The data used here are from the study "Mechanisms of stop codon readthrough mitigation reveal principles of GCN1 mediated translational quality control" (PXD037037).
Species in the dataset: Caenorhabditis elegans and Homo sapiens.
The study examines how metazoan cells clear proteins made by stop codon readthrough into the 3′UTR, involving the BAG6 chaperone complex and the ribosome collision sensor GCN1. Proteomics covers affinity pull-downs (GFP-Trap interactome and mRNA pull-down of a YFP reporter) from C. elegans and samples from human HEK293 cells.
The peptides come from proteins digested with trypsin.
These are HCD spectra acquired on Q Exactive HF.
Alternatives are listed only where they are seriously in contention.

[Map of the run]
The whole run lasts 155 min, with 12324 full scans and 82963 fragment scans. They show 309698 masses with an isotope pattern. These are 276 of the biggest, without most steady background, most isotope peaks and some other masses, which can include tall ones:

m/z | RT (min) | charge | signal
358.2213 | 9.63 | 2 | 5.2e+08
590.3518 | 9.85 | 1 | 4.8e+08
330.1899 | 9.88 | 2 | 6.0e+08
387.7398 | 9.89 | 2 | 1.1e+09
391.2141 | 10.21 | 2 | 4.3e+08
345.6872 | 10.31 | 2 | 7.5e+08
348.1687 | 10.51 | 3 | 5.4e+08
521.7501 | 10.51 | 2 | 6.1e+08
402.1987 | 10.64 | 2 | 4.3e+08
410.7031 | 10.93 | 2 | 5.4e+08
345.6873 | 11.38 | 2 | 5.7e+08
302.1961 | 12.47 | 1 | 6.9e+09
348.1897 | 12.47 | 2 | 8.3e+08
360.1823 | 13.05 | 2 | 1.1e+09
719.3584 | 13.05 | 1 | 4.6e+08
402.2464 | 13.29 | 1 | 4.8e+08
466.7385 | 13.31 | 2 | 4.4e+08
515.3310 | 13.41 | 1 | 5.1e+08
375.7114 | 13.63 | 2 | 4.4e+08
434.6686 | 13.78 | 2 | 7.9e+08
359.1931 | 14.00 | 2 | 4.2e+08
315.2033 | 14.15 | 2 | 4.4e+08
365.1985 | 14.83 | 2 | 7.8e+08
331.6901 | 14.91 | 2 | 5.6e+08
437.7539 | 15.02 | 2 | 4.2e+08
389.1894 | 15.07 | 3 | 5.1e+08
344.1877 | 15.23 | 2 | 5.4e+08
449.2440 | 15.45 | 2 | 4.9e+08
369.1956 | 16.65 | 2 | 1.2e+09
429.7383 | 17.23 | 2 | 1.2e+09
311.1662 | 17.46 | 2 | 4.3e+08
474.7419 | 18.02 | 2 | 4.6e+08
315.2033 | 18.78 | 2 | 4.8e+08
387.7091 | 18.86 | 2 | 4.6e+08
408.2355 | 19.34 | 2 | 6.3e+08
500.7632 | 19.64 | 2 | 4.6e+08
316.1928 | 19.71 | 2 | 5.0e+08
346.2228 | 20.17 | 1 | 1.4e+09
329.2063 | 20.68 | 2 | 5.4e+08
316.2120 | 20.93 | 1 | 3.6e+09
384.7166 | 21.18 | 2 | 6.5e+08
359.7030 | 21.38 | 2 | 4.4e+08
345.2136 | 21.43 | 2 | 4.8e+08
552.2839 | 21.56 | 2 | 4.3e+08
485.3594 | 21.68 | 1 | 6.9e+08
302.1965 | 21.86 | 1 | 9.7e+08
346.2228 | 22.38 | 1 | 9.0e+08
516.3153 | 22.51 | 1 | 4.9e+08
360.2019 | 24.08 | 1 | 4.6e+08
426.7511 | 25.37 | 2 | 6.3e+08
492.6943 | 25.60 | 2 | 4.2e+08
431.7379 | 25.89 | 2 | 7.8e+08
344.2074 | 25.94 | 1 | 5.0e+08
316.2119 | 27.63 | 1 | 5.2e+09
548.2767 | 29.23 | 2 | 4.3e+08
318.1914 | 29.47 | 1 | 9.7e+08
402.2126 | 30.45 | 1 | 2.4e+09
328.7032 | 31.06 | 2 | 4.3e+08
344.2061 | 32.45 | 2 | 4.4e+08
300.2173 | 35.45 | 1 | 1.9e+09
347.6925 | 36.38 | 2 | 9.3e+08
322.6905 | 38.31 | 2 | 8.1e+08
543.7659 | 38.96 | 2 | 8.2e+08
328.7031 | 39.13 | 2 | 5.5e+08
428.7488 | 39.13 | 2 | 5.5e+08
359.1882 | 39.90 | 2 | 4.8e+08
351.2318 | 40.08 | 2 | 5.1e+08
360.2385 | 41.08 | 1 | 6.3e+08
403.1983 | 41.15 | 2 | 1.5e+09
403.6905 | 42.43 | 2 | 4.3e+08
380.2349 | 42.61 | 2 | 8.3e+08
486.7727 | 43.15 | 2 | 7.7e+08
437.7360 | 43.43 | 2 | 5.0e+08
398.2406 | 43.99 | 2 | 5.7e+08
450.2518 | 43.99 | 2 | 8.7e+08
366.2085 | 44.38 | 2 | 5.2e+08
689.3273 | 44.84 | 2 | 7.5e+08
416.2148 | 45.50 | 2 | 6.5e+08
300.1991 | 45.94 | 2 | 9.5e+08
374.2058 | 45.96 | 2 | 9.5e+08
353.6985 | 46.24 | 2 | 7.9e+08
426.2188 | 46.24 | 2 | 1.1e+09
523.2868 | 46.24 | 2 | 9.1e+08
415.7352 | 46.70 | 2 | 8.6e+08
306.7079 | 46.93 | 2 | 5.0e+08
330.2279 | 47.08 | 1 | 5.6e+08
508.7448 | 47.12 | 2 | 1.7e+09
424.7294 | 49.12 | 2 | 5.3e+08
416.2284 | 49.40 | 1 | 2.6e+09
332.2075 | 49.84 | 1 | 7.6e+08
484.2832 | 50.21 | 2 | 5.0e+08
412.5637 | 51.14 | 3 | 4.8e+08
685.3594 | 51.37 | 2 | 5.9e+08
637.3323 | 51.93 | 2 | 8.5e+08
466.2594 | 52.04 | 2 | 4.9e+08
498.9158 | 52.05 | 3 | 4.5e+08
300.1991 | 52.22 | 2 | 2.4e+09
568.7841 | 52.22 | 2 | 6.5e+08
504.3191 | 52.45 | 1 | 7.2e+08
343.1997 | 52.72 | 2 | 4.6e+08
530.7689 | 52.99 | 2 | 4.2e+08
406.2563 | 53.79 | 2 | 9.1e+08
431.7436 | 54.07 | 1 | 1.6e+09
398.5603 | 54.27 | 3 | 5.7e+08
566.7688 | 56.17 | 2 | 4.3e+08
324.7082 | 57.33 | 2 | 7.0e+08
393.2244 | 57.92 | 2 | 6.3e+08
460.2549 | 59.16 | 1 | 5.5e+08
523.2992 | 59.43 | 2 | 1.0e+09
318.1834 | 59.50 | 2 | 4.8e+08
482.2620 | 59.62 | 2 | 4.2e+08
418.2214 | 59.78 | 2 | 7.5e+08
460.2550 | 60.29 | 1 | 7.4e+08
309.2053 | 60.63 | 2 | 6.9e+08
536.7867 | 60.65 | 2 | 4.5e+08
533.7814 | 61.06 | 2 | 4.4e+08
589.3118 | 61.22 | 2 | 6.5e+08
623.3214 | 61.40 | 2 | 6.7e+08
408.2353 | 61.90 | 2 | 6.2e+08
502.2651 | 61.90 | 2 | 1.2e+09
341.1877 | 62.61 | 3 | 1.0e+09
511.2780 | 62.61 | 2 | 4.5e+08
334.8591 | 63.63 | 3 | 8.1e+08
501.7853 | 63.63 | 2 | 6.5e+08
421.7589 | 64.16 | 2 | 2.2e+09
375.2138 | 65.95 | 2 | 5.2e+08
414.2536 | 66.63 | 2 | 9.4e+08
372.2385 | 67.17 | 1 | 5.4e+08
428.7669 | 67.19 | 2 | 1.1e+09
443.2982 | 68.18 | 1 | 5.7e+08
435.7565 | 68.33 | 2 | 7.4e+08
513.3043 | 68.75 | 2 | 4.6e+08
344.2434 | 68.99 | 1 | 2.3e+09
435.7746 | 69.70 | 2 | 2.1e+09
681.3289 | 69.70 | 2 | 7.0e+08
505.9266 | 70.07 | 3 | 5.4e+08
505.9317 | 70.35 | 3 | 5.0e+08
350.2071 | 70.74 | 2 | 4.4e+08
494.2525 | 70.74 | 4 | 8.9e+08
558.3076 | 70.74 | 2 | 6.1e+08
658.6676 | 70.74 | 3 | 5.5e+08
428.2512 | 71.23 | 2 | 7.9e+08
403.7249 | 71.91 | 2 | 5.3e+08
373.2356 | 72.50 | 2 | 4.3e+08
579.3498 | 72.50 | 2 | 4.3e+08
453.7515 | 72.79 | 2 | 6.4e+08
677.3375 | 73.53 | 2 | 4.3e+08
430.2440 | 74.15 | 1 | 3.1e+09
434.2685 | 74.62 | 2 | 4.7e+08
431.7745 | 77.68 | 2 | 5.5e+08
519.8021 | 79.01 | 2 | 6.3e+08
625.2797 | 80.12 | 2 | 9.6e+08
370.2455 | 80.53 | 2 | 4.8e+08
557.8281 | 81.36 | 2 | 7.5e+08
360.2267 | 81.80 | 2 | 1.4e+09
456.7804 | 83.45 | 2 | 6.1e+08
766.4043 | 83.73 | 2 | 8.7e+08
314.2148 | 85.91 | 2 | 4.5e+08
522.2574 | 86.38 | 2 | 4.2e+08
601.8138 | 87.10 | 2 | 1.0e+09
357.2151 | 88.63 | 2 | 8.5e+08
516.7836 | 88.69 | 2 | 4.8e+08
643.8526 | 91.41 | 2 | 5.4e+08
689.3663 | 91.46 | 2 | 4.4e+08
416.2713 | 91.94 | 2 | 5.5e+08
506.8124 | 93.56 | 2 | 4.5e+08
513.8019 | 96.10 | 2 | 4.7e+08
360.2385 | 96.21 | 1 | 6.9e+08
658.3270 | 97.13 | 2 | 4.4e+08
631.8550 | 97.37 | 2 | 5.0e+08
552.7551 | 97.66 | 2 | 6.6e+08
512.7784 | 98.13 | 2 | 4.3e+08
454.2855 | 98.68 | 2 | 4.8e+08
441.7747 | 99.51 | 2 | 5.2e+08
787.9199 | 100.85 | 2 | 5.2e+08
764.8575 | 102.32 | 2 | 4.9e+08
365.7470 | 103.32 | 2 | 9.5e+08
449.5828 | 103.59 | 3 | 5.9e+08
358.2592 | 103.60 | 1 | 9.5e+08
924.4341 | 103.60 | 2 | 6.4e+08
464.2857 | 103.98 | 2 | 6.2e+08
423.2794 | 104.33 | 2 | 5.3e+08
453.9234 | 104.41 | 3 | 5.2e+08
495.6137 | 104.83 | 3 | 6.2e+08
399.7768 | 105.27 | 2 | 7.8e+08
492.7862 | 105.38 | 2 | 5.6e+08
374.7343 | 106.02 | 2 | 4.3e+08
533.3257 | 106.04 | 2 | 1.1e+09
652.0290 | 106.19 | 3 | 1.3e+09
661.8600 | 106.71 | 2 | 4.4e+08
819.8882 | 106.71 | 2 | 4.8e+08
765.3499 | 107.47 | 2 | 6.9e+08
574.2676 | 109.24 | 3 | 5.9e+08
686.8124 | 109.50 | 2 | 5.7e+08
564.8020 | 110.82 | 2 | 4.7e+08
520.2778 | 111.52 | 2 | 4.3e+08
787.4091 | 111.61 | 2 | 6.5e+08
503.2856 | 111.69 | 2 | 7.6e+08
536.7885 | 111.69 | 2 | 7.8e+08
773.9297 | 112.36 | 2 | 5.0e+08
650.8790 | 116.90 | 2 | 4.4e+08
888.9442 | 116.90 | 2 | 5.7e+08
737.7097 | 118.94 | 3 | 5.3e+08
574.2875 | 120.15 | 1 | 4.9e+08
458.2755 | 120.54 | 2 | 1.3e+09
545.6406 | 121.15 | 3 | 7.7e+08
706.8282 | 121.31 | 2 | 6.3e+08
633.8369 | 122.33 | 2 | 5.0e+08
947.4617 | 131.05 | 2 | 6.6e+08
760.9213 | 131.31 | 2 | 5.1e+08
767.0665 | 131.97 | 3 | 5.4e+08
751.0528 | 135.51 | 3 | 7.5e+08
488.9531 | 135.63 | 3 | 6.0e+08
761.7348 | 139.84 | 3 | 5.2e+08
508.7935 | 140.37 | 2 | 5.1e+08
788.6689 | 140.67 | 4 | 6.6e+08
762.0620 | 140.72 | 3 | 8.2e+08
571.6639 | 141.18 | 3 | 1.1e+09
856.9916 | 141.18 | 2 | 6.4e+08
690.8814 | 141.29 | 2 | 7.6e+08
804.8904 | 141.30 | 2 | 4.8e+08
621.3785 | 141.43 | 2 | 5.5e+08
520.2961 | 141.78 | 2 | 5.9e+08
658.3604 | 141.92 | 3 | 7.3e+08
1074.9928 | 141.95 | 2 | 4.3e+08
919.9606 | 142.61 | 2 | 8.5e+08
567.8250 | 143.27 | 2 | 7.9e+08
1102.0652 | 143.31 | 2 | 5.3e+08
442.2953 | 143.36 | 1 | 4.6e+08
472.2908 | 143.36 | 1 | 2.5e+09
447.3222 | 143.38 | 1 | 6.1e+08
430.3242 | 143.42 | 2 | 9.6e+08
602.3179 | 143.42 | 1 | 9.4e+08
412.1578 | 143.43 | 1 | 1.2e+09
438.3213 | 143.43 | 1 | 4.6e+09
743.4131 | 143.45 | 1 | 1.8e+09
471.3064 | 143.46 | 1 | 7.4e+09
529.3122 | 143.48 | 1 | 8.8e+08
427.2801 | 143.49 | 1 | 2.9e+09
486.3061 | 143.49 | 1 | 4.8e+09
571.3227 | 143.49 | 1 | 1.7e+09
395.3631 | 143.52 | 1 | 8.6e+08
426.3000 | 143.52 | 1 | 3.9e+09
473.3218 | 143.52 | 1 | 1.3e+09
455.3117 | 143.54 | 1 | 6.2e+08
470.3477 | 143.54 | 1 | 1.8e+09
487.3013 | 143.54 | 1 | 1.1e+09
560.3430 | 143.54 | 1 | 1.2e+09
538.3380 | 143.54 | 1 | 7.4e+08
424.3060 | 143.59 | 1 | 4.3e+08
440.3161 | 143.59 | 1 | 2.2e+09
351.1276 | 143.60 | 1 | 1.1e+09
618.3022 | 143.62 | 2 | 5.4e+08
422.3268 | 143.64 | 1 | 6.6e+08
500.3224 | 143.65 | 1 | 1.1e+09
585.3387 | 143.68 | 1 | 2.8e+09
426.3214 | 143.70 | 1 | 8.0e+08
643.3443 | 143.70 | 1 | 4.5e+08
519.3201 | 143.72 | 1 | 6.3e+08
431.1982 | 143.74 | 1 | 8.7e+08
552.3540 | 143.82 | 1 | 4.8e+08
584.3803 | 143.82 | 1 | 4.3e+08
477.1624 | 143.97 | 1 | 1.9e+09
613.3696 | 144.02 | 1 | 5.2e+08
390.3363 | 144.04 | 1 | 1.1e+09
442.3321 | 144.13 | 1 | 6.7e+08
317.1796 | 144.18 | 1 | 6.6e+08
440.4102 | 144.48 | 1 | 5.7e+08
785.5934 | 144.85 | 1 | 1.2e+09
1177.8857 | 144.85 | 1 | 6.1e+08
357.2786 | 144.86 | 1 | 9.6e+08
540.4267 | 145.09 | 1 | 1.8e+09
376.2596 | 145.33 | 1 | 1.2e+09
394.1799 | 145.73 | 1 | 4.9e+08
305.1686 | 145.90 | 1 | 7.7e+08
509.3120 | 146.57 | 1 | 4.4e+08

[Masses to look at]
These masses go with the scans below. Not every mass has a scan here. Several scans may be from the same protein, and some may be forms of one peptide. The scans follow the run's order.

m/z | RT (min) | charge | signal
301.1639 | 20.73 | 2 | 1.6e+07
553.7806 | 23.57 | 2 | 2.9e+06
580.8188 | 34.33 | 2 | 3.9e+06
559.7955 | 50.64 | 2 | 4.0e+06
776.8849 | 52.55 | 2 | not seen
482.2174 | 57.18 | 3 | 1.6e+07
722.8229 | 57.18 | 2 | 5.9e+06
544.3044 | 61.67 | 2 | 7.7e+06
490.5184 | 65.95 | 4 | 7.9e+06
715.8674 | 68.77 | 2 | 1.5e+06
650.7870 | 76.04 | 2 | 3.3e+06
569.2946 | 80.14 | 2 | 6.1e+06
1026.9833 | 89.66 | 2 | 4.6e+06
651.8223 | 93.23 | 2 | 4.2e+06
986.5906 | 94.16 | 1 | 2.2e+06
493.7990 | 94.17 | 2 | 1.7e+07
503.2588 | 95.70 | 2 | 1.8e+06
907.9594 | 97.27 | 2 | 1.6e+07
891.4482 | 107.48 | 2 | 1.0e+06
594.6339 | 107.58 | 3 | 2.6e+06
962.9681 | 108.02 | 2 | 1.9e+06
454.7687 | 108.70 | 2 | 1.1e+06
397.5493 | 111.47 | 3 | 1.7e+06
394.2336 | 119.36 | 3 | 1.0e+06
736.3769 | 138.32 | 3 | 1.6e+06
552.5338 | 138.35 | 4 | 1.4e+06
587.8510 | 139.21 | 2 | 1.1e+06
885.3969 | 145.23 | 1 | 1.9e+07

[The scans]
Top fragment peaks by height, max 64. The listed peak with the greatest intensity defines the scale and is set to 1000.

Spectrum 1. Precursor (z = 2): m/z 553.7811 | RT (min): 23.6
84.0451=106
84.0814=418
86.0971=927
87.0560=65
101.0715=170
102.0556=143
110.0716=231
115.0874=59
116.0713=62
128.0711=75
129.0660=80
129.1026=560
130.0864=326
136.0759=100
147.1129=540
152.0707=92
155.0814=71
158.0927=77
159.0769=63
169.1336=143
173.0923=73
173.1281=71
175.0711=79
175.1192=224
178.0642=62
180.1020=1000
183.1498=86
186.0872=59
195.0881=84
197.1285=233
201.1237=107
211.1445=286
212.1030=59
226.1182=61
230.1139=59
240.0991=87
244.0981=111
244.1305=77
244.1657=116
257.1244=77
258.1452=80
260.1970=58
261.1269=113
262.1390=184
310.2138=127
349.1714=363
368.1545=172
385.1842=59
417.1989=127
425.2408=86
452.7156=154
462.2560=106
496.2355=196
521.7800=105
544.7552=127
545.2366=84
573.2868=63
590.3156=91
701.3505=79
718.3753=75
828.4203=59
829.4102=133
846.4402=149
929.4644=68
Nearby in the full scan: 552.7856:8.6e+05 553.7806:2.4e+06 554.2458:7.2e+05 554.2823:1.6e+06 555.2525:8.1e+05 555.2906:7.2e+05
Potential peptides:
* LM(+15.99)QQQISDK, 99%
Matched peaks:
mz,ion
84.0451,immonium Q-NH3
84.0814,immonium K-NH3
86.0971,immonium L/I
101.0715,immonium Q
129.1026,y(1)-H2O
130.0864,y(1)-NH3
147.1129,y(1)
197.1285,b(2)-CH4SO
244.1305,y(2)-H2O
261.1269,b(2)
262.1390,y(2)
349.1714,y(3)
385.1842,int. QQQ
462.2560,y(4)
521.7800,parent-CH4SO++
573.2868,y(5)-NH3
590.3156,y(5)
701.3505,y(6)-NH3
718.3753,y(6)
828.4203,y(7)-H2O
829.4102,y(7)-NH3
846.4402,y(7)
929.4644,y(8)-CH4SO

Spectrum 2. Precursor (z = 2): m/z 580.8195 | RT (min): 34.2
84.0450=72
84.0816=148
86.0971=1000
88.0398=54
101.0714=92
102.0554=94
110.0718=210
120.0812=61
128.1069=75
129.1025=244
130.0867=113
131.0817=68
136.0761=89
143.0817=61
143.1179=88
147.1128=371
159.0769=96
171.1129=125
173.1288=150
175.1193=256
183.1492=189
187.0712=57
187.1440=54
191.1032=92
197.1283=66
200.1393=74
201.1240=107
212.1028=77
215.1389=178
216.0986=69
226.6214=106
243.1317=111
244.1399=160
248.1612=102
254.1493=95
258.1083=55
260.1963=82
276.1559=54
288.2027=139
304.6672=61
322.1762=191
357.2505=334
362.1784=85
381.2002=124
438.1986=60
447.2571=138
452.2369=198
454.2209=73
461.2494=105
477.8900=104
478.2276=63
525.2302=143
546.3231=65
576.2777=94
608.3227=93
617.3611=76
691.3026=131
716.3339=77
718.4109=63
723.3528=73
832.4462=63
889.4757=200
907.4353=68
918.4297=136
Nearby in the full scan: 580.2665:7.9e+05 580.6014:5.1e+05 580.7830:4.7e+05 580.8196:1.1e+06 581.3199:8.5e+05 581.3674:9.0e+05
Potential peptides:
* GTIGNTAVAQTK, 99%
Matched peaks:
mz,ion
84.0450,immonium Q-NH3
84.0816,immonium K-NH3
86.0971,immonium L/I
101.0714,immonium Q
129.1025,y(1)-H2O
130.0867,y(1)-NH3
131.0817,a(2)
147.1128,y(1)
159.0769,b(2)
248.1612,y(2)
254.1493,b(3)-H2O
447.2571,y(4)
546.3231,y(5)
617.3611,y(6)
718.4109,y(7)
832.4462,y(8)
889.4757,y(9)

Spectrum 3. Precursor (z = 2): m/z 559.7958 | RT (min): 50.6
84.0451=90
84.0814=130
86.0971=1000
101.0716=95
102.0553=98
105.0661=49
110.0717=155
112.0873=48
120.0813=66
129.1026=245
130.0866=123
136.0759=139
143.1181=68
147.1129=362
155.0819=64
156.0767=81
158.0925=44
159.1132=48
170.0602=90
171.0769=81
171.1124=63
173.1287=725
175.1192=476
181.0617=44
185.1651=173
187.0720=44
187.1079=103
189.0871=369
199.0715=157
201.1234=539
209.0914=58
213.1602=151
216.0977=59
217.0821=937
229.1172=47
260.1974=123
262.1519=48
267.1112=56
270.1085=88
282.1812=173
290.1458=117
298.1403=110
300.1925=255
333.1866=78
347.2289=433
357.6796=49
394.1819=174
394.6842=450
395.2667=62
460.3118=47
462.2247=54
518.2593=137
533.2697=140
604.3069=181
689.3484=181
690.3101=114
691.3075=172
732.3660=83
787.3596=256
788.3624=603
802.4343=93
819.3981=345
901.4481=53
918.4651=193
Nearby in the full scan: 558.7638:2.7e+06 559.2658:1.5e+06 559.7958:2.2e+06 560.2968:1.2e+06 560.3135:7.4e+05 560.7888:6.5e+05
Potential peptides:
* SIVSQAAEASR, 99%
Matched peaks:
mz,ion
84.0451,immonium E-H2O
86.0971,immonium L/I
101.0716,immonium Q
102.0553,immonium E
112.0873,immonium R-NH3
158.0925,y(1)-NH3
173.1287,a(2)
175.1192,y(1)
201.1234,b(2)
262.1519,y(2)
282.1812,b(3)-H2O
300.1925,b(3)
333.1866,y(3)
357.6796,y(7)-H2O++
533.2697,y(5)
604.3069,y(6)
732.3660,y(7)
819.3981,y(8)
901.4481,y(9)-NH3
918.4651,y(9)

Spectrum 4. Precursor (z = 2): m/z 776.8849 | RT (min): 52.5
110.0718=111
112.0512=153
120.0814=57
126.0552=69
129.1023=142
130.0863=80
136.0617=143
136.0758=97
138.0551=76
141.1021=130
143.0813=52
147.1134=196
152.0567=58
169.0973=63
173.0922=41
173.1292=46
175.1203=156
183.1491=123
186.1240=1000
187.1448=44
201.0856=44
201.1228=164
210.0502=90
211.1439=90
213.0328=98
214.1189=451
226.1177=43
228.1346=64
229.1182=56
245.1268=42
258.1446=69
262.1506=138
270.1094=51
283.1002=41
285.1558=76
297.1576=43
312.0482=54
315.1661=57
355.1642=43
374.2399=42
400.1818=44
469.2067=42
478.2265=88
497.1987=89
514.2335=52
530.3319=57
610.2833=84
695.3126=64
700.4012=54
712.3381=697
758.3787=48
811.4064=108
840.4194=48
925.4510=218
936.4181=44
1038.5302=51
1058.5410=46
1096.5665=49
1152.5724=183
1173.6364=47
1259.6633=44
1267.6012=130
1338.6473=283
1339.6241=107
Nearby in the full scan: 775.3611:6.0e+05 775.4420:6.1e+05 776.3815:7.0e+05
Potential peptides:
* NRENPTKWESYK at M+1, 85%
* something unlisted, 15%
Matched peaks:
mz,ion
129.1023,y(1)-H2O
130.0863,y(1)-NH3
136.0758,immonium Y
147.1134,y(1)
514.2335,b(4)
695.3126,b(6)-NH3
712.3381,b(6)
1038.5302,y(8)
1152.5724,y(9)

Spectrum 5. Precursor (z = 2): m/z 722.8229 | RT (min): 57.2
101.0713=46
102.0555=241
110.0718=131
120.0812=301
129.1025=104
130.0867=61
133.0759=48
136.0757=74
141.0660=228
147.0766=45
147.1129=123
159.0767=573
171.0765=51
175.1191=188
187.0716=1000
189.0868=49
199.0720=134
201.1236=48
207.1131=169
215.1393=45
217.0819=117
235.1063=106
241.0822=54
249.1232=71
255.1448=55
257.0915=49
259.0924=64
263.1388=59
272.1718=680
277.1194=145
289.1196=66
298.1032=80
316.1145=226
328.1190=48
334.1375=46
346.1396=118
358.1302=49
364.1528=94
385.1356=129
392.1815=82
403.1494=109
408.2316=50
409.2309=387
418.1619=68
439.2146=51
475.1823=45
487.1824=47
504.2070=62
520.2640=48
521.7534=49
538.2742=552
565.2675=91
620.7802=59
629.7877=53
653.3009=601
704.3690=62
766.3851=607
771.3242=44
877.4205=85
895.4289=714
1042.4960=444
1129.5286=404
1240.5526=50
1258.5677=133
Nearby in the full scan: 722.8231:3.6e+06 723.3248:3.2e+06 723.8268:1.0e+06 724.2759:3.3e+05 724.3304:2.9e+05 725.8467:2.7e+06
Potential peptides:
* GEESFEIDEHPR, 99%
Matched peaks:
mz,ion
102.0555,immonium E
110.0718,immonium H
120.0812,immonium F
159.0767,a(2)
175.1191,y(1)
187.0716,b(2)
189.0868,int. ES-CO
199.0720,int. ES-H2O
207.1131,int. SF-CO
217.0819,int. ES
235.1063,int. SF
241.0822,int. EE-H2O
249.1232,int. FE-CO
255.1448,y(2)-NH3
259.0924,int. EE
272.1718,y(2)
277.1194,int. FE
298.1032,b(3)-H2O
316.1145,b(3)
346.1396,int. ESF-H2O
364.1528,int. ESF
385.1356,b(4)-H2O
403.1494,b(4)
409.2309,y(3)
439.2146,y(7)-H2O++
520.2640,y(4)-H2O
521.7534,y(8)++
538.2742,y(4)
565.2675,y(9)++
620.7802,y(10)-H2O++
629.7877,y(10)++
653.3009,y(5)
766.3851,y(6)
877.4205,y(7)-H2O
895.4289,y(7)
1042.4960,y(8)
1129.5286,y(9)
1240.5526,y(10)-H2O
1258.5677,y(10)

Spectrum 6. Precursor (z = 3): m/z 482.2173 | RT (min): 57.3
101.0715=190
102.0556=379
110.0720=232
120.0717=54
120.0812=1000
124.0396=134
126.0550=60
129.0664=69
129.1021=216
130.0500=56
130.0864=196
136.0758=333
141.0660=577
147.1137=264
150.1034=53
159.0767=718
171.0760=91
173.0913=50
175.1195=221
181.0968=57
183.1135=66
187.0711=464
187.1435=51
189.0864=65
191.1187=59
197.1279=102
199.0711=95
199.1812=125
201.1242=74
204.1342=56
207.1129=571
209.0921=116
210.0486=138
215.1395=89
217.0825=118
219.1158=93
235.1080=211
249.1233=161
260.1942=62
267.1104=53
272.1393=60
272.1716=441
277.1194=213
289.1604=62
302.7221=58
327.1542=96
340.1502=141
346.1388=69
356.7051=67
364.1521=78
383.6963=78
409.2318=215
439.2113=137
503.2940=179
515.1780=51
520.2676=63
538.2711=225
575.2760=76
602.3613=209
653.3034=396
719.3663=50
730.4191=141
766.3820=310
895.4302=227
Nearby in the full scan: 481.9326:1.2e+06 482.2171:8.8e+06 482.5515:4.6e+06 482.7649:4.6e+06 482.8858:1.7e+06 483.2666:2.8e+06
Same neutral mass as scan 5, at another charge and at about the same time. Shared peaks include scan 5's b(2), y(1), y(2), y(3), y(4), y(5), y(6) and y(7).
Potential peptides:
* GEESFEIDEHPR, 99%
Matched peaks:
mz,ion
102.0556,immonium E
110.0720,immonium H
120.0812,immonium F
159.0767,a(2)
175.1195,y(1)
187.0711,b(2)
189.0864,int. ES-CO
199.0711,int. ES-H2O
207.1129,int. SF-CO
217.0825,int. ES
235.1080,int. SF
249.1233,int. FE-CO
267.1104,int. EH
272.1716,y(2)
277.1194,int. FE
327.1542,y(5)++
346.1388,int. ESF-H2O
364.1521,int. ESF
383.6963,y(6)++
409.2318,y(3)
439.2113,y(7)-H2O++
520.2676,y(4)-H2O
538.2711,y(4)
653.3034,y(5)
766.3820,y(6)
895.4302,y(7)

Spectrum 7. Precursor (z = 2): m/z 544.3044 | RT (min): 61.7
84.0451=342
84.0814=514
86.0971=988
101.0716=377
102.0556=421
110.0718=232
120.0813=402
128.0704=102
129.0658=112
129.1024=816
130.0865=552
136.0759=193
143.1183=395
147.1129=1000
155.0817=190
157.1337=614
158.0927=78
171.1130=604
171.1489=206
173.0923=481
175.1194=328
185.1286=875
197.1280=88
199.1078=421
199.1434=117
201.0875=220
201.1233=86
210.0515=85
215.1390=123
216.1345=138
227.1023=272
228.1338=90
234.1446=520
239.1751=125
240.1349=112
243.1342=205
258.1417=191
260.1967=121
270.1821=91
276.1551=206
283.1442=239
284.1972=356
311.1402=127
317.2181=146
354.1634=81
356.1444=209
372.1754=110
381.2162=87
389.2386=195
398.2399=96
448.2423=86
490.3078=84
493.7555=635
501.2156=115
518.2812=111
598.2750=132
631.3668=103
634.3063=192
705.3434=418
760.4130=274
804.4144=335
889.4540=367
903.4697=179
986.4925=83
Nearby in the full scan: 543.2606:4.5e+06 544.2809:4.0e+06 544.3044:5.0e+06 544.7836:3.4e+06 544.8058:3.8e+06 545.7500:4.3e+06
Potential peptides:
* ALVVAGEDSVK, 98%
Matched peaks:
mz,ion
84.0451,immonium E-H2O
84.0814,immonium K-NH3
86.0971,immonium L/I
102.0556,immonium E
129.1024,y(1)-H2O
130.0865,y(1)-NH3
147.1129,y(1)
157.1337,a(2)
185.1286,b(2)
228.1338,int. VAG
270.1821,int. VVA
284.1972,b(3)
448.2423,y(4)
634.3063,y(6)
705.3434,y(7)
804.4144,y(8)

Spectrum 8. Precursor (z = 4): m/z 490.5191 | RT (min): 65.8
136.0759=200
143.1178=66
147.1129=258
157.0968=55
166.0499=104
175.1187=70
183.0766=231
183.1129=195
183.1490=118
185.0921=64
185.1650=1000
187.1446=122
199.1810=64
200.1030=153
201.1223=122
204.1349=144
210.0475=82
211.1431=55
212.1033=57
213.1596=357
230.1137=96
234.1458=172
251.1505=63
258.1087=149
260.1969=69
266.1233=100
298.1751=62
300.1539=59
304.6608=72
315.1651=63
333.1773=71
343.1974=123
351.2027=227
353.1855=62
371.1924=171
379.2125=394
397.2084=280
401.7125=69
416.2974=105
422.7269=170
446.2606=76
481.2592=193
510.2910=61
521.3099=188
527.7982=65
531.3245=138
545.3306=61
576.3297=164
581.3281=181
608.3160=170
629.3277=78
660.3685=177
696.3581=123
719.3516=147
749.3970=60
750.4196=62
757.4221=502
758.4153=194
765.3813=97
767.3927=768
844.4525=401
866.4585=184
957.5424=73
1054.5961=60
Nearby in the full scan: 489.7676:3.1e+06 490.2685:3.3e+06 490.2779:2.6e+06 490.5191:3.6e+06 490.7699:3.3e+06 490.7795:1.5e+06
Potential peptides:
* AQTQLHQPPISPEDRLK at M+1, 99%
Matched peaks:
mz,ion
147.1129,y(1)
183.0766,b(2)-NH3
200.1030,b(2)
260.1969,y(2)
298.1751,int. PIS
343.1974,int. TQL
379.2125,y(6)++
416.2974,y(3)
422.7269,y(7)++
527.7982,y(9)++
531.3245,y(4)
576.3297,y(10)++
660.3685,y(5)
757.4221,y(6)
844.4525,y(7)
957.5424,y(8)
1054.5961,y(9)

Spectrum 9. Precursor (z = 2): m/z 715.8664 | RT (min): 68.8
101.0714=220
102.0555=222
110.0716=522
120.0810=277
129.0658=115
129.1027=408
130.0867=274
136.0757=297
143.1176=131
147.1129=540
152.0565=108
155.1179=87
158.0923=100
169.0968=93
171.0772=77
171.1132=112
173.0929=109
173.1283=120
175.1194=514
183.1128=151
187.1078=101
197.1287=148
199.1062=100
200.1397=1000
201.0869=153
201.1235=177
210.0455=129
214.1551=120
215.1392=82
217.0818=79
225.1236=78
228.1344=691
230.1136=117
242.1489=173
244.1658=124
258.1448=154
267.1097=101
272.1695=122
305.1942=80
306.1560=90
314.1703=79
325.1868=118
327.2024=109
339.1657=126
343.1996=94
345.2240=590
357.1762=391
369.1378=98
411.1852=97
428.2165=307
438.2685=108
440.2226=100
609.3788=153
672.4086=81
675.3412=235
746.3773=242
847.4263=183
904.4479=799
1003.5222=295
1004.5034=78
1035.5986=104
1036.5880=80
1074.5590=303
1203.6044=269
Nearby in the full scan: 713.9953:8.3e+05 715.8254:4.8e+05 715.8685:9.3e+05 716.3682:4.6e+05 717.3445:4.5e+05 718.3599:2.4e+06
Potential peptides:
* NIEAVGTAGSADGIR, 99%
Matched peaks:
mz,ion
101.0714,int. AG-CO
102.0555,immonium E
129.0658,int. AG
143.1176,int. AV-CO
158.0923,y(1)-NH3
171.1132,int. AV
173.0929,int. TA
175.1194,y(1)
200.1397,a(2)
201.0869,int. EA
228.1344,b(2)
230.1136,int. GTA
258.1448,int. VGT
314.1703,int. IEA
339.1657,b(3)-H2O
345.2240,y(3)
357.1762,b(3)
411.1852,b(4)-NH3
428.2165,b(4)
675.3412,y(7)
746.3773,y(8)
847.4263,y(9)
904.4479,y(10)
1003.5222,y(11)
1074.5590,y(12)
1203.6044,y(13)

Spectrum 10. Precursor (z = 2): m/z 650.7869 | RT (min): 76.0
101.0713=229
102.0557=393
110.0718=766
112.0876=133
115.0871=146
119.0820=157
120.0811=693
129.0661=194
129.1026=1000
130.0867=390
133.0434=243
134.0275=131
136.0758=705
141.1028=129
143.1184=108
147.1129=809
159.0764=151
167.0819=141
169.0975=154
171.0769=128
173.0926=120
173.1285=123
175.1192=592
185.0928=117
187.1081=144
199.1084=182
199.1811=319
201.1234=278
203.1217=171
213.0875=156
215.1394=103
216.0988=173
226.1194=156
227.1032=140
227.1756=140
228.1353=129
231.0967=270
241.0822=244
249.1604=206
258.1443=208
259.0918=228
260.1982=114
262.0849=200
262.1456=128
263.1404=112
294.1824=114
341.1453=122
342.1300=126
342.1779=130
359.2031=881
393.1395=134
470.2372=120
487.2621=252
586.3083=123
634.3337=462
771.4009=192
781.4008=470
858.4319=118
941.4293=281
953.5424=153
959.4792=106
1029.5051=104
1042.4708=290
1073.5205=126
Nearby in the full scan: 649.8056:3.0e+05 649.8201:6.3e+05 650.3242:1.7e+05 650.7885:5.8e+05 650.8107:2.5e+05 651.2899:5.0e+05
Potential peptides:
* EETC(+57.02)FFQPSR, 99%
Matched peaks:
mz,ion
101.0713,immonium Q
102.0557,a(1)
112.0876,immonium R-NH3
120.0811,immonium F
133.0434,immonium C(cam)
175.1192,y(1)
231.0967,a(2)
241.0822,b(2)-H2O
259.0918,b(2)
342.1300,b(3)-H2O
342.1779,y(3)-NH3
359.2031,y(3)
470.2372,y(4)-NH3
487.2621,y(4)
634.3337,y(5)
781.4008,y(6)
941.4293,y(7)
1042.4708,y(8)

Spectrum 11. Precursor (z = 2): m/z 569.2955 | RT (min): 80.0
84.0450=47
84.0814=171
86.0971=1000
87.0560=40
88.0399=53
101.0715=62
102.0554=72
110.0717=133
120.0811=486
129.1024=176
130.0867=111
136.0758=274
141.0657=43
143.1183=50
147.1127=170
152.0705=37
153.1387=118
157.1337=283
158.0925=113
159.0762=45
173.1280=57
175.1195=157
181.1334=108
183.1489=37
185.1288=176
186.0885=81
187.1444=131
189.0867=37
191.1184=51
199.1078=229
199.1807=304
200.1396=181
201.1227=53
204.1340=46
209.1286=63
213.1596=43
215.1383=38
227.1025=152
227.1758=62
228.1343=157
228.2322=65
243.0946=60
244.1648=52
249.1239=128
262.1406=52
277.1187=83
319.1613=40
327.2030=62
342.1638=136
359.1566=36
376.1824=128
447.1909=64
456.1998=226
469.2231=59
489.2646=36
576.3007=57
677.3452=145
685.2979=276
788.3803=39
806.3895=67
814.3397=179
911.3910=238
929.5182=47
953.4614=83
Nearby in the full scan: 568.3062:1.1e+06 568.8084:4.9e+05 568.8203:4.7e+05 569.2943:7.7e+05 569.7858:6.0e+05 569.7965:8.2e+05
Potential peptides:
* LAFETSINDK, 99%
Matched peaks:
mz,ion
84.0450,immonium E-H2O
84.0814,immonium K-NH3
86.0971,immonium L/I
87.0560,immonium N
88.0399,immonium D
102.0554,immonium E
120.0811,immonium F
129.1024,y(1)-H2O
130.0867,y(1)-NH3
147.1127,y(1)
157.1337,a(2)
185.1288,b(2)
262.1406,y(2)
359.1566,y(3)-NH3
376.1824,y(3)
489.2646,y(4)
576.3007,y(5)
677.3452,y(6)
788.3803,y(7)-H2O
806.3895,y(7)
953.4614,y(8)

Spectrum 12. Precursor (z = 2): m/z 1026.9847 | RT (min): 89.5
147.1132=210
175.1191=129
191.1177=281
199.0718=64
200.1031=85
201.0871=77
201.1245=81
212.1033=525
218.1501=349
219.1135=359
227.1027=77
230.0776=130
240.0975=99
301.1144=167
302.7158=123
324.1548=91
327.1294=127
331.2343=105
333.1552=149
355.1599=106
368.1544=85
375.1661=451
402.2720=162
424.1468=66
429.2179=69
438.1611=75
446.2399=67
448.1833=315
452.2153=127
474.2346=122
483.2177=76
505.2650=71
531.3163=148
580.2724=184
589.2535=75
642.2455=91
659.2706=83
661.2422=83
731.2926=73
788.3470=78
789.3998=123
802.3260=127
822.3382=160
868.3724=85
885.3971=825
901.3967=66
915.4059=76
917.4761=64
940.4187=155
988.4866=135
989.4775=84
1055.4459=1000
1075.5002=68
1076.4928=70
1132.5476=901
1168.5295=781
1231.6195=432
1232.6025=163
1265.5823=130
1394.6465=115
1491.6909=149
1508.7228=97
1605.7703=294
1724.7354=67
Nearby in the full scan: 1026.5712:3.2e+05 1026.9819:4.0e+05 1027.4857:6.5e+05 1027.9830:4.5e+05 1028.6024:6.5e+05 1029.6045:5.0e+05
Potential peptides:
* FANDPNYVGSAQEEEAIAK, 99%
Matched peaks:
mz,ion
147.1132,y(1)
191.1177,a(2)
201.1245,y(2)-NH3
218.1501,y(2)
219.1135,b(2)
301.1144,int. AND
327.1294,int. NDP
331.2343,y(3)
333.1552,b(3)
375.1661,int. PNY
402.2720,y(4)
448.1833,b(4)
474.2346,int. PNYV
531.3163,y(5)
642.2455,b(6)-NH3
789.3998,y(7)
822.3382,b(7)
988.4866,y(9)
1132.5476,y(11)
1231.6195,y(12)
1491.6909,y(14)-NH3
1508.7228,y(14)
1605.7703,y(15)

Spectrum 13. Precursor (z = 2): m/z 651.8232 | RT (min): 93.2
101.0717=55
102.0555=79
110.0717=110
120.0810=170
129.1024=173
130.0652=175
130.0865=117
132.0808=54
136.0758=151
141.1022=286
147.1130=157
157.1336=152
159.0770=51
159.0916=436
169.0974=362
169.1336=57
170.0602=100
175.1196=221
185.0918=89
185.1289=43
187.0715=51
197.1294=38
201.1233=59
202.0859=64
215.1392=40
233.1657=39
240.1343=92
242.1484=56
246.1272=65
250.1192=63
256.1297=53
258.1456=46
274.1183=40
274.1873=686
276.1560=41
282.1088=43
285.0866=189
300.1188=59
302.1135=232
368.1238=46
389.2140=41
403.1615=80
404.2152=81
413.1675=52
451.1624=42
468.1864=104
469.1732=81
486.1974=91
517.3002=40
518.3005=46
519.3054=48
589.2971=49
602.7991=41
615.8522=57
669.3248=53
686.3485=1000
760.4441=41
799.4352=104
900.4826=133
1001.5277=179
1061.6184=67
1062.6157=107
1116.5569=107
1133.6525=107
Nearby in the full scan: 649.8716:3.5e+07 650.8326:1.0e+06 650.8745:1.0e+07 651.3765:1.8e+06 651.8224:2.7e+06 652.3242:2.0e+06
Potential peptides:
* WDTTIPAEDVR, 99%
Matched peaks:
mz,ion
102.0555,immonium E
141.1022,int. PA-CO
159.0916,immonium W
169.0974,int. PA
175.1196,y(1)
197.1294,int. TI-H2O
215.1392,int. TI
274.1183,a(2)
274.1873,y(2)
302.1135,b(2)
389.2140,y(3)
403.1615,b(3)
413.1675,int. PAED
486.1974,b(4)-H2O
589.2971,y(5)
669.3248,y(6)-NH3
686.3485,y(6)
799.4352,y(7)
900.4826,y(8)
1001.5277,y(9)
1116.5569,y(10)

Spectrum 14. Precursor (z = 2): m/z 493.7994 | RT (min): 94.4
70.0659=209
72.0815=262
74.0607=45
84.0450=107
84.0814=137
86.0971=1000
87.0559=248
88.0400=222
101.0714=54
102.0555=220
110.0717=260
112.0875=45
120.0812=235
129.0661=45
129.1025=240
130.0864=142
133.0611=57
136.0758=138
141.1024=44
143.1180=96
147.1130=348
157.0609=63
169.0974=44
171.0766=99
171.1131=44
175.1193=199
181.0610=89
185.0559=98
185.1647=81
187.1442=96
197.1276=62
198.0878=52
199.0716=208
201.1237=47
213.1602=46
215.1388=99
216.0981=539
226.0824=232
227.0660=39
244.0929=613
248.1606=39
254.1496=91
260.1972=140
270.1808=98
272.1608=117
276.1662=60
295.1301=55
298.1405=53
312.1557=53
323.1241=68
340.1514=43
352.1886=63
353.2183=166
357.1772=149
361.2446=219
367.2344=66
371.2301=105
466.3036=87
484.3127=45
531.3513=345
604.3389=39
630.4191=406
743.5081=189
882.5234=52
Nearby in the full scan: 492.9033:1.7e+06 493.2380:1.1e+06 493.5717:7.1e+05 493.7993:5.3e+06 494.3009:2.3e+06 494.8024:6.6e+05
Potential peptides:
* NEIVGITIK, 99%
Matched peaks:
mz,ion
72.0815,immonium V
74.0607,immonium T
84.0450,immonium E-H2O
84.0814,immonium K-NH3
86.0971,immonium L/I
87.0559,a(1)
102.0555,immonium E
129.1025,y(1)-H2O
130.0864,y(1)-NH3
143.1180,int. GI-CO
147.1130,y(1)
171.1131,int. GI
185.1647,int. IV-CO
187.1442,int. IT-CO
197.1276,int. IT-H2O
213.1602,int. IV
215.1388,int. IT
216.0981,a(2)
226.0824,b(2)-H2O
227.0660,b(2)-NH3
244.0929,b(2)
254.1496,int. GIT-H2O
260.1972,y(2)
270.1808,int. IVG
272.1608,int. GIT
340.1514,b(3)-NH3
357.1772,b(3)
361.2446,y(3)
371.2301,int. VGIT
531.3513,y(5)
630.4191,y(6)
743.5081,y(7)

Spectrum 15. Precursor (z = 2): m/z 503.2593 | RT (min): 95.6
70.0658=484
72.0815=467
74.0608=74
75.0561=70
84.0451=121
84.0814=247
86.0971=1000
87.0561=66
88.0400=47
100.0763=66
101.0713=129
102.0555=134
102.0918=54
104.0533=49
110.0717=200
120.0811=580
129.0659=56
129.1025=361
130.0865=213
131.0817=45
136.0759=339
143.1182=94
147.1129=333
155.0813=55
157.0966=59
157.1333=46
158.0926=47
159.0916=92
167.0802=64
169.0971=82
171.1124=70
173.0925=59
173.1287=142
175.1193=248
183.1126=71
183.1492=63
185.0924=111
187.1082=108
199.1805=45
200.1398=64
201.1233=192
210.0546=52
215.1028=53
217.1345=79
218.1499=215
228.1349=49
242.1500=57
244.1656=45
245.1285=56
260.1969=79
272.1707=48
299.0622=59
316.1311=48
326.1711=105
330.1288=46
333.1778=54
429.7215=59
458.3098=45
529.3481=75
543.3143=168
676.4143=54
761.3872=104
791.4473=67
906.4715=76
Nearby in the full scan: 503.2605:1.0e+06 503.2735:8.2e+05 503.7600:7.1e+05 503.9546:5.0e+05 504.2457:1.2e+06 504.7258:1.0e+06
Potential peptides:
* FPSMPIDAK, 99%
Matched peaks:
mz,ion
70.0658,immonium P
84.0814,immonium K-NH3
86.0971,immonium L/I
88.0400,immonium D
104.0533,immonium M
120.0811,immonium F
129.1025,y(1)-H2O
130.0865,y(1)-NH3
147.1129,y(1)
157.0966,int. PS-CO
167.0802,int. PS-H2O
185.0924,int. PS
200.1398,y(2)-H2O
201.1233,y(2)-NH3
217.1345,a(2)
218.1499,y(2)
245.1285,b(2)
316.1311,int. PSM
326.1711,int. PID
333.1778,y(3)
429.7215,y(8)++
543.3143,y(5)
761.3872,y(7)

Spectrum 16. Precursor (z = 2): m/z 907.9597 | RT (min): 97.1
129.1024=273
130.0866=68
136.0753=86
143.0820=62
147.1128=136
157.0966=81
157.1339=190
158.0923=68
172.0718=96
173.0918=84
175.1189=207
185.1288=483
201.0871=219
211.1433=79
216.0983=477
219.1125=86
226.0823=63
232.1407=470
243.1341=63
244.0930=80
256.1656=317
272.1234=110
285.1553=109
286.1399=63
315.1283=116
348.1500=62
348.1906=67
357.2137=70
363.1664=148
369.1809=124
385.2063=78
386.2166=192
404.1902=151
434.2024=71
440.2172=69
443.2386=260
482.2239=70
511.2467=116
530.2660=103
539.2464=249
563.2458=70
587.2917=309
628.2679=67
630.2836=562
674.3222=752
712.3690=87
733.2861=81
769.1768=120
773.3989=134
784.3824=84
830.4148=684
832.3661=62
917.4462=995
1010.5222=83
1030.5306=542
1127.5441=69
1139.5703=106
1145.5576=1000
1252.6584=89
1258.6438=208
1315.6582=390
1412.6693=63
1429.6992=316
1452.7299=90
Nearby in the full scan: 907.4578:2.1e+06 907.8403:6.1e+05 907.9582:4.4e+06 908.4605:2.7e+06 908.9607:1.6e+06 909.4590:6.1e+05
Potential peptides:
* LAAENGLDLSGVSGSGPGGR at M+1, 90%
Matched peaks:
mz,ion
129.1024,int. GV-CO
143.0820,int. AA
157.0966,int. GV
157.1339,a(2)
158.0923,y(1)-NH3
172.0718,int. NG
173.0918,int. AE-CO
175.1189,y(1)
185.1288,b(2)
201.0871,int. AE
216.0983,int. EN-CO
226.0823,int. EN-H2O
232.1407,y(2)
244.0930,int. EN
256.1656,b(3)
272.1234,int. AAE
285.1553,int. NGL
286.1399,int. GLD
315.1283,int. AEN
357.2137,a(4)
385.2063,b(4)
386.2166,y(4)
443.2386,y(5)
482.2239,b(5)-NH3
530.2660,y(6)
539.2464,b(6)-NH3
587.2917,y(7)
674.3222,y(8)
773.3989,y(9)
784.3824,b(8)
830.4148,y(10)
917.4462,y(11)
1030.5306,y(12)
1127.5441,y(13)-H2O
1145.5576,y(13)
1258.6438,y(14)
1315.6582,y(15)
1412.6693,y(16)-NH3
1429.6992,y(16)

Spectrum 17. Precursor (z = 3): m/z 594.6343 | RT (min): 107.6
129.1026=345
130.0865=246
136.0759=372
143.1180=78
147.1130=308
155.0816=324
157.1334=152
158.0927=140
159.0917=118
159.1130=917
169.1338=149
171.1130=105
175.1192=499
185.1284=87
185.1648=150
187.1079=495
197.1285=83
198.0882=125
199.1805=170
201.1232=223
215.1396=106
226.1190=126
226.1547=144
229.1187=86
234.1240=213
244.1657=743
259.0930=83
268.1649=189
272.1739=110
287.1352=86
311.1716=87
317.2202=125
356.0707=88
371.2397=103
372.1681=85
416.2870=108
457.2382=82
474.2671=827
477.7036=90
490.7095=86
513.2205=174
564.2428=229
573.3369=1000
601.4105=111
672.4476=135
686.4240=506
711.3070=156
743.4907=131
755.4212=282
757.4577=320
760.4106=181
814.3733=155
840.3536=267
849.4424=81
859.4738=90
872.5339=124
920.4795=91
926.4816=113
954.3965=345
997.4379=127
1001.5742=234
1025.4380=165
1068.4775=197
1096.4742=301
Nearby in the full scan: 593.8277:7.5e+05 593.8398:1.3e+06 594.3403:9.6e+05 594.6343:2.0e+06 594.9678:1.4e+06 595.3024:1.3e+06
Potential peptides:
* YREDFENAAIVGLER, 99%
Matched peaks:
mz,ion
136.0759,immonium Y
158.0927,y(1)-NH3
175.1192,y(1)
287.1352,y(2)-NH3
457.2382,y(4)-NH3
474.2671,y(4)
477.7036,b(7)++
513.2205,b(8)++
564.2428,b(4)
573.3369,y(5)
686.4240,y(6)
711.3070,b(5)
757.4577,y(7)
840.3536,b(6)
954.3965,b(7)
997.4379,a(8)
1025.4380,b(8)
1068.4775,a(9)
1096.4742,b(9)

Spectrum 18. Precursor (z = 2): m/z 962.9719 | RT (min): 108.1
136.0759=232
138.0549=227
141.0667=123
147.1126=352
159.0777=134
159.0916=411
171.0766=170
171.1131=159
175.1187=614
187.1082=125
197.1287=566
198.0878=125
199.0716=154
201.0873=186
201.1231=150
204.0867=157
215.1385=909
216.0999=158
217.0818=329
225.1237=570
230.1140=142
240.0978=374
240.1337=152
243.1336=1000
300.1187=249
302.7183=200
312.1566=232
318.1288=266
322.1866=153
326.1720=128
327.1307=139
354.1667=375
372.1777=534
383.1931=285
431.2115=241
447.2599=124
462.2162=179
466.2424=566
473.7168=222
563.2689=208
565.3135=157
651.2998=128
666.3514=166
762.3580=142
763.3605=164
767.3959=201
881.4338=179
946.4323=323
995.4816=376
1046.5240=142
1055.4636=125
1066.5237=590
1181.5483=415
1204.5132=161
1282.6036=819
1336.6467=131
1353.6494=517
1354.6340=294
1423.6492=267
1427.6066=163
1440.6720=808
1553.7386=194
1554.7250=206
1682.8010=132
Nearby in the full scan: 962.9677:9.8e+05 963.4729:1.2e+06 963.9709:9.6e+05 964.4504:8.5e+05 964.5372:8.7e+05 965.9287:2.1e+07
Potential peptides:
* ELELSATDANNTTVGSFR, 99%
Matched peaks:
mz,ion
141.0667,int. SA-H2O
159.0777,int. SA
175.1187,y(1)
199.0716,int. TD-H2O
201.1231,int. LS
215.1385,a(2)
217.0818,int. TD
225.1237,b(2)-H2O
243.1336,b(2)
322.1866,y(2)
354.1667,b(3)-H2O
372.1777,b(3)
466.2424,y(4)
565.3135,y(5)
666.3514,y(6)
767.3959,y(7)
881.4338,y(8)
995.4816,y(9)
1066.5237,y(10)
1181.5483,y(11)
1282.6036,y(12)
1353.6494,y(13)
1423.6492,y(14)-NH3
1440.6720,y(14)
1553.7386,y(15)
1682.8010,y(16)

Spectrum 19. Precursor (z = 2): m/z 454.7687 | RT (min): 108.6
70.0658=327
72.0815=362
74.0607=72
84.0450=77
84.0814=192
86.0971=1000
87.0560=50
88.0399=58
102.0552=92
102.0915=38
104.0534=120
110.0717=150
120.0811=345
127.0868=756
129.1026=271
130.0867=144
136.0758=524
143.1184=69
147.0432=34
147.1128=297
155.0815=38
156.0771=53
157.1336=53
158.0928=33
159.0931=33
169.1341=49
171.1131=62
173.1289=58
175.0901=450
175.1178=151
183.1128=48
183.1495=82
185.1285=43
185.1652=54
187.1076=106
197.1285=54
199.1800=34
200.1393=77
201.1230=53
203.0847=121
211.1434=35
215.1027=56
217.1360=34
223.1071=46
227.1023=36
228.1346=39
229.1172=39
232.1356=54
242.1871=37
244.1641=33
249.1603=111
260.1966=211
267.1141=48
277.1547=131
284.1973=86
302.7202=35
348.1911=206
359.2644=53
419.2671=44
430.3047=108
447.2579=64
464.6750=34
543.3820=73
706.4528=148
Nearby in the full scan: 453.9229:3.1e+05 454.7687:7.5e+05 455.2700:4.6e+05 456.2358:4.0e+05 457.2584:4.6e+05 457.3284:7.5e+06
Potential peptides:
* AMYLAVLK, 95%
Matched peaks:
mz,ion
72.0815,immonium V
84.0814,immonium K-NH3
86.0971,immonium L/I
104.0534,immonium M
129.1026,y(1)-H2O
130.0867,y(1)-NH3
136.0758,immonium Y
143.1184,int. AV-CO
147.1128,y(1)
157.1336,int. LA-CO
171.1131,int. AV
175.0901,a(2)
185.1285,int. LA
203.0847,b(2)
242.1871,y(2)-H2O
249.1603,int. YL-CO
260.1966,y(2)
277.1547,int. YL
284.1973,int. LAV
348.1911,int. YLA
359.2644,y(3)
430.3047,y(4)
447.2579,int. YLAV
543.3820,y(5)
706.4528,y(6)

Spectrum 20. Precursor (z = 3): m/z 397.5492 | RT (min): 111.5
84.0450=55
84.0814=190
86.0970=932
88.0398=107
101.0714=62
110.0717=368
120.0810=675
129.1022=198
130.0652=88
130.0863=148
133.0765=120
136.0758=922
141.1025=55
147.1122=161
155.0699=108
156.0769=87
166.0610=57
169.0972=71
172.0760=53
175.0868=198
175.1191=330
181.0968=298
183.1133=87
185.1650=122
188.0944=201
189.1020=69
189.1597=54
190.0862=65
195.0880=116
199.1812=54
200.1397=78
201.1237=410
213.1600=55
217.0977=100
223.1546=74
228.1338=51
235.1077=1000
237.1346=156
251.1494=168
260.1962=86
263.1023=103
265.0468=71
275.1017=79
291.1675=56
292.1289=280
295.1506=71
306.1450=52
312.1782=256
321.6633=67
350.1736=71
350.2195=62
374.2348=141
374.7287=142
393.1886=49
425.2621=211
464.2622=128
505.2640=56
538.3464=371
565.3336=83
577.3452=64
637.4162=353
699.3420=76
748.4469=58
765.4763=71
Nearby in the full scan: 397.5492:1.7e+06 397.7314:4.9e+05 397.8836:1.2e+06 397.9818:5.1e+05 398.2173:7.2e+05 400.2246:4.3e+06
Potential peptides:
* DFYQVLIHR, 99%
Matched peaks:
mz,ion
84.0450,immonium Q-NH3
86.0970,immonium L/I
88.0398,a(1)
101.0714,immonium Q
110.0717,immonium H
120.0810,immonium F
136.0758,immonium Y
175.1191,y(1)
185.1650,int. VL-CO
200.1397,int. QV-CO
213.1600,int. VL
223.1546,int. IH-CO
228.1338,int. QV
235.1077,a(2)
251.1494,int. IH
263.1023,b(2)
292.1289,int. YQ
295.1506,y(2)-NH3
312.1782,y(2)
374.7287,y(6)-NH3++
425.2621,y(3)
538.3464,y(4)
637.4162,y(5)
748.4469,y(6)-NH3
765.4763,y(6)

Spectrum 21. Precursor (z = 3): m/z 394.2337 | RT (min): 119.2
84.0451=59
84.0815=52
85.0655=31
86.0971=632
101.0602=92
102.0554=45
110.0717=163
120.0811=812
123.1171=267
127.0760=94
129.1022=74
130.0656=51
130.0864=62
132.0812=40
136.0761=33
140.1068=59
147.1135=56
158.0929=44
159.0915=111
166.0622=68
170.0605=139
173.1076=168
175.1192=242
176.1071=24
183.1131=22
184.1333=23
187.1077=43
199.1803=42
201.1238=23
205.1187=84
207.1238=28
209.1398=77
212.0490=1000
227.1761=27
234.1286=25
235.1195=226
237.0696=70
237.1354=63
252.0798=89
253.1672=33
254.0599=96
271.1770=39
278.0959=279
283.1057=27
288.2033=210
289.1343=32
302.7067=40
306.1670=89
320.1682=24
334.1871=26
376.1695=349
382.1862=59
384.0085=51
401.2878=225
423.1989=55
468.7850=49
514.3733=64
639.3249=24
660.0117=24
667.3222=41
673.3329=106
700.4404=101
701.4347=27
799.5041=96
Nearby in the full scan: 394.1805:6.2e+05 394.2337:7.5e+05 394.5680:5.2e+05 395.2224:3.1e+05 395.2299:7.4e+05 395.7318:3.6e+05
Potential peptides:
* FPHVGELLLR, 99%
Matched peaks:
mz,ion
84.0451,immonium E-H2O
86.0971,immonium L/I
102.0554,immonium E
110.0717,immonium H
120.0811,immonium F
158.0929,y(1)-NH3
175.1192,y(1)
271.1770,y(2)-NH3
288.2033,y(2)
334.1871,int. PHV
382.1862,b(3)
401.2878,y(3)
423.1989,int. HVGE
468.7850,y(8)++
514.3733,y(4)
639.3249,a(6)
667.3222,b(6)
700.4404,y(6)
799.5041,y(7)

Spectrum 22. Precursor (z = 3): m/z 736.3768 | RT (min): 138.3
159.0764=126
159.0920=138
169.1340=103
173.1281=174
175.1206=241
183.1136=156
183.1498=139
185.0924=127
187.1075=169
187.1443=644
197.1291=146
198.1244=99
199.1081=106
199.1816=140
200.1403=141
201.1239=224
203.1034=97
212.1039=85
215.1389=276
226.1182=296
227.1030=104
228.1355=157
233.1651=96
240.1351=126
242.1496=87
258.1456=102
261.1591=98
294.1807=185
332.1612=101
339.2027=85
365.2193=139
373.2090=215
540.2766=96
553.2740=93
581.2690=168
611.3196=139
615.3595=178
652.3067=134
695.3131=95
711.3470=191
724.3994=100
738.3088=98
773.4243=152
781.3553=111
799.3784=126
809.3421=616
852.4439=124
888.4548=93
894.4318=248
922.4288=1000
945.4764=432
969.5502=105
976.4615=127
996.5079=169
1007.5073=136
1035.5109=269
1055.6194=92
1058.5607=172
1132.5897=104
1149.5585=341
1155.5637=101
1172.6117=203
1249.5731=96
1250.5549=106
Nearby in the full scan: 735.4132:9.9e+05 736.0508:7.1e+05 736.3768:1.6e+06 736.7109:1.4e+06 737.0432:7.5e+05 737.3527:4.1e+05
Potential peptides:
* DDRTYSALINLGDGTHIAFK, 99%
Matched peaks:
mz,ion
183.1136,y(3)++
294.1807,y(2)
365.2193,y(3)
615.3595,y(5)
738.3088,b(6)
773.4243,y(7)
809.3421,b(7)
888.4548,y(8)
894.4318,a(8)
922.4288,b(8)
945.4764,y(9)
1035.5109,b(9)
1058.5607,y(10)
1149.5585,b(10)
1155.5637,y(11)-NH3
1172.6117,y(11)

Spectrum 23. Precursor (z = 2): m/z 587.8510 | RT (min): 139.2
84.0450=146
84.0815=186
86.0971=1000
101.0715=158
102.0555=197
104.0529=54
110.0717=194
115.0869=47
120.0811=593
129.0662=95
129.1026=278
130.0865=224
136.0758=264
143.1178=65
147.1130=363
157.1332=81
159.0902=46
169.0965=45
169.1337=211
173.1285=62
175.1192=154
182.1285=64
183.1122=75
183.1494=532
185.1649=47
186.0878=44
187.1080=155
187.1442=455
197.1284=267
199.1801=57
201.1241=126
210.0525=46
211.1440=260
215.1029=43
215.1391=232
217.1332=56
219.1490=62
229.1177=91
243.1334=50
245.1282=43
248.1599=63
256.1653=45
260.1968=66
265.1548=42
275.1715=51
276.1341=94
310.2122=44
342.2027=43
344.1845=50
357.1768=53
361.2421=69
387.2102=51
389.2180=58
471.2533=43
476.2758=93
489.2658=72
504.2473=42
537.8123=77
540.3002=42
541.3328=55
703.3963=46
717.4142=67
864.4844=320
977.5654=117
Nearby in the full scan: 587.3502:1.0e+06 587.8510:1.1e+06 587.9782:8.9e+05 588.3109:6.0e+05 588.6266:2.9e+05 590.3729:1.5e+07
Potential peptides:
* VPIFQIDLTK at M+1, 99%
Matched peaks:
mz,ion
84.0450,immonium Q-NH3
84.0815,immonium K-NH3
86.0971,immonium L/I
101.0715,immonium Q
120.0811,immonium F
129.1026,y(1)-H2O
130.0865,y(1)-NH3
147.1130,y(1)
169.1337,a(2)
197.1284,b(2)
248.1599,y(2)
310.2122,b(3)
342.2027,int. IDL
357.1768,int. QID
361.2421,y(3)
389.2180,int. IFQ
476.2758,y(4)
504.2473,int. FQID
537.8123,y(9)++
717.4142,y(6)
864.4844,y(7)
977.5654,y(8)

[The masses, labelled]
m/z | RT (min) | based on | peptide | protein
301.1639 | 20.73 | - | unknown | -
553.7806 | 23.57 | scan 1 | LM(+15.99)QQQISDK | let-858
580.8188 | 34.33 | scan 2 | GTIGNTAVAQTK | Copper transport protein (D6RYD3)
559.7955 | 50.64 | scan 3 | SIVSQAAEASR | spd-5
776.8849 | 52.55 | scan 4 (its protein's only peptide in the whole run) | NRENPTKWESYK at M+1 | nstp-10 (rests on one peptide)
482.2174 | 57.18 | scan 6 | GEESFEIDEHPR | acaa-2
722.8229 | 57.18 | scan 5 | GEESFEIDEHPR | acaa-2
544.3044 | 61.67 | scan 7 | ALVVAGEDSVK | acaa-2
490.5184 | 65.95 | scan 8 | AQTQLHQPPISPEDRLK at M+1 | Copper transport protein (D6RYD3)
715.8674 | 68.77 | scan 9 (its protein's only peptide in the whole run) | NIEAVGTAGSADGIR | 15-oxoprostaglandin 13-reductase (O45496) (rests on one peptide)
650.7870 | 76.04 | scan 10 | EETC(+57.02)FFQPSR | C01B10.3
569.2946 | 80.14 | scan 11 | LAFETSINDK | spd-5
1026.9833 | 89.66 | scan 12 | FANDPNYVGSAQEEEAIAK | stam-1
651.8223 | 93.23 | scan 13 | WDTTIPAEDVR | Non-lysosomal glucosylceramidase (O01893)
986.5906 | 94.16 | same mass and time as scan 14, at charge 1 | NEIVGITIK | acaa-2
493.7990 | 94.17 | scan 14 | NEIVGITIK | acaa-2
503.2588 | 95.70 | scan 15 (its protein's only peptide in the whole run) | FPSMPIDAK | nstp-10 (rests on one peptide)
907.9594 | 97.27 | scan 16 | LAAENGLDLSGVSGSGPGGR at M+1 | dlat-1
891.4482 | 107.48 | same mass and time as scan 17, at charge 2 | YREDFENAAIVGLER | spd-5
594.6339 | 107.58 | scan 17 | YREDFENAAIVGLER | spd-5
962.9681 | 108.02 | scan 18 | ELELSATDANNTTVGSFR | spd-5
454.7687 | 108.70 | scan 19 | AMYLAVLK | C07D10.5
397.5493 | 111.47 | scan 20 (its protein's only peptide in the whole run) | DFYQVLIHR | tag-307 (rests on one peptide)
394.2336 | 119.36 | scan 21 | FPHVGELLLR | let-858
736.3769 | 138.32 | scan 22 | DDRTYSALINLGDGTHIAFK | comt-3
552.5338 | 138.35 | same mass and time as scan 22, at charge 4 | DDRTYSALINLGDGTHIAFK | comt-3
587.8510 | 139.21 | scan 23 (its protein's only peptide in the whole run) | VPIFQIDLTK at M+1 | ani-3 (rests on one peptide)
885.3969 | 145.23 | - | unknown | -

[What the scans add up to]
- Scans 1 and 21: 2 peptides of Pre-mRNA-splicing factor CWC22 homolog (let-858, Q17336). These scans cover residues 172-180 and 257-266 of its 897 residues.
- Scans 2 and 8: 2 peptides of Copper transport protein (CELE_Y58A7A.1, D6RYD3). These scans cover residues 12-23 and 83-99 of its 163 residues.
- Scans 3, 11, 17 and 18: 4 peptides of Spindle-defective protein 5 (spd-5, P91349). These scans cover residues 166-183, 622-631, 658-668 and 939-953 of its 1198 residues.
- Scans 4 and 15: 2 peptides of GDP-fucose transporter (nstp-10, Q968A5). These scans cover residues 17-28 and 90-98 of its 363 residues.
- Scans 5, 6, 7 and 14: 3 peptides of 3-ketoacyl-CoA thiolase, mitochondrial (acaa-2, O45552). These scans cover residues 200-208, 212-223 and 257-267 of its 394 residues.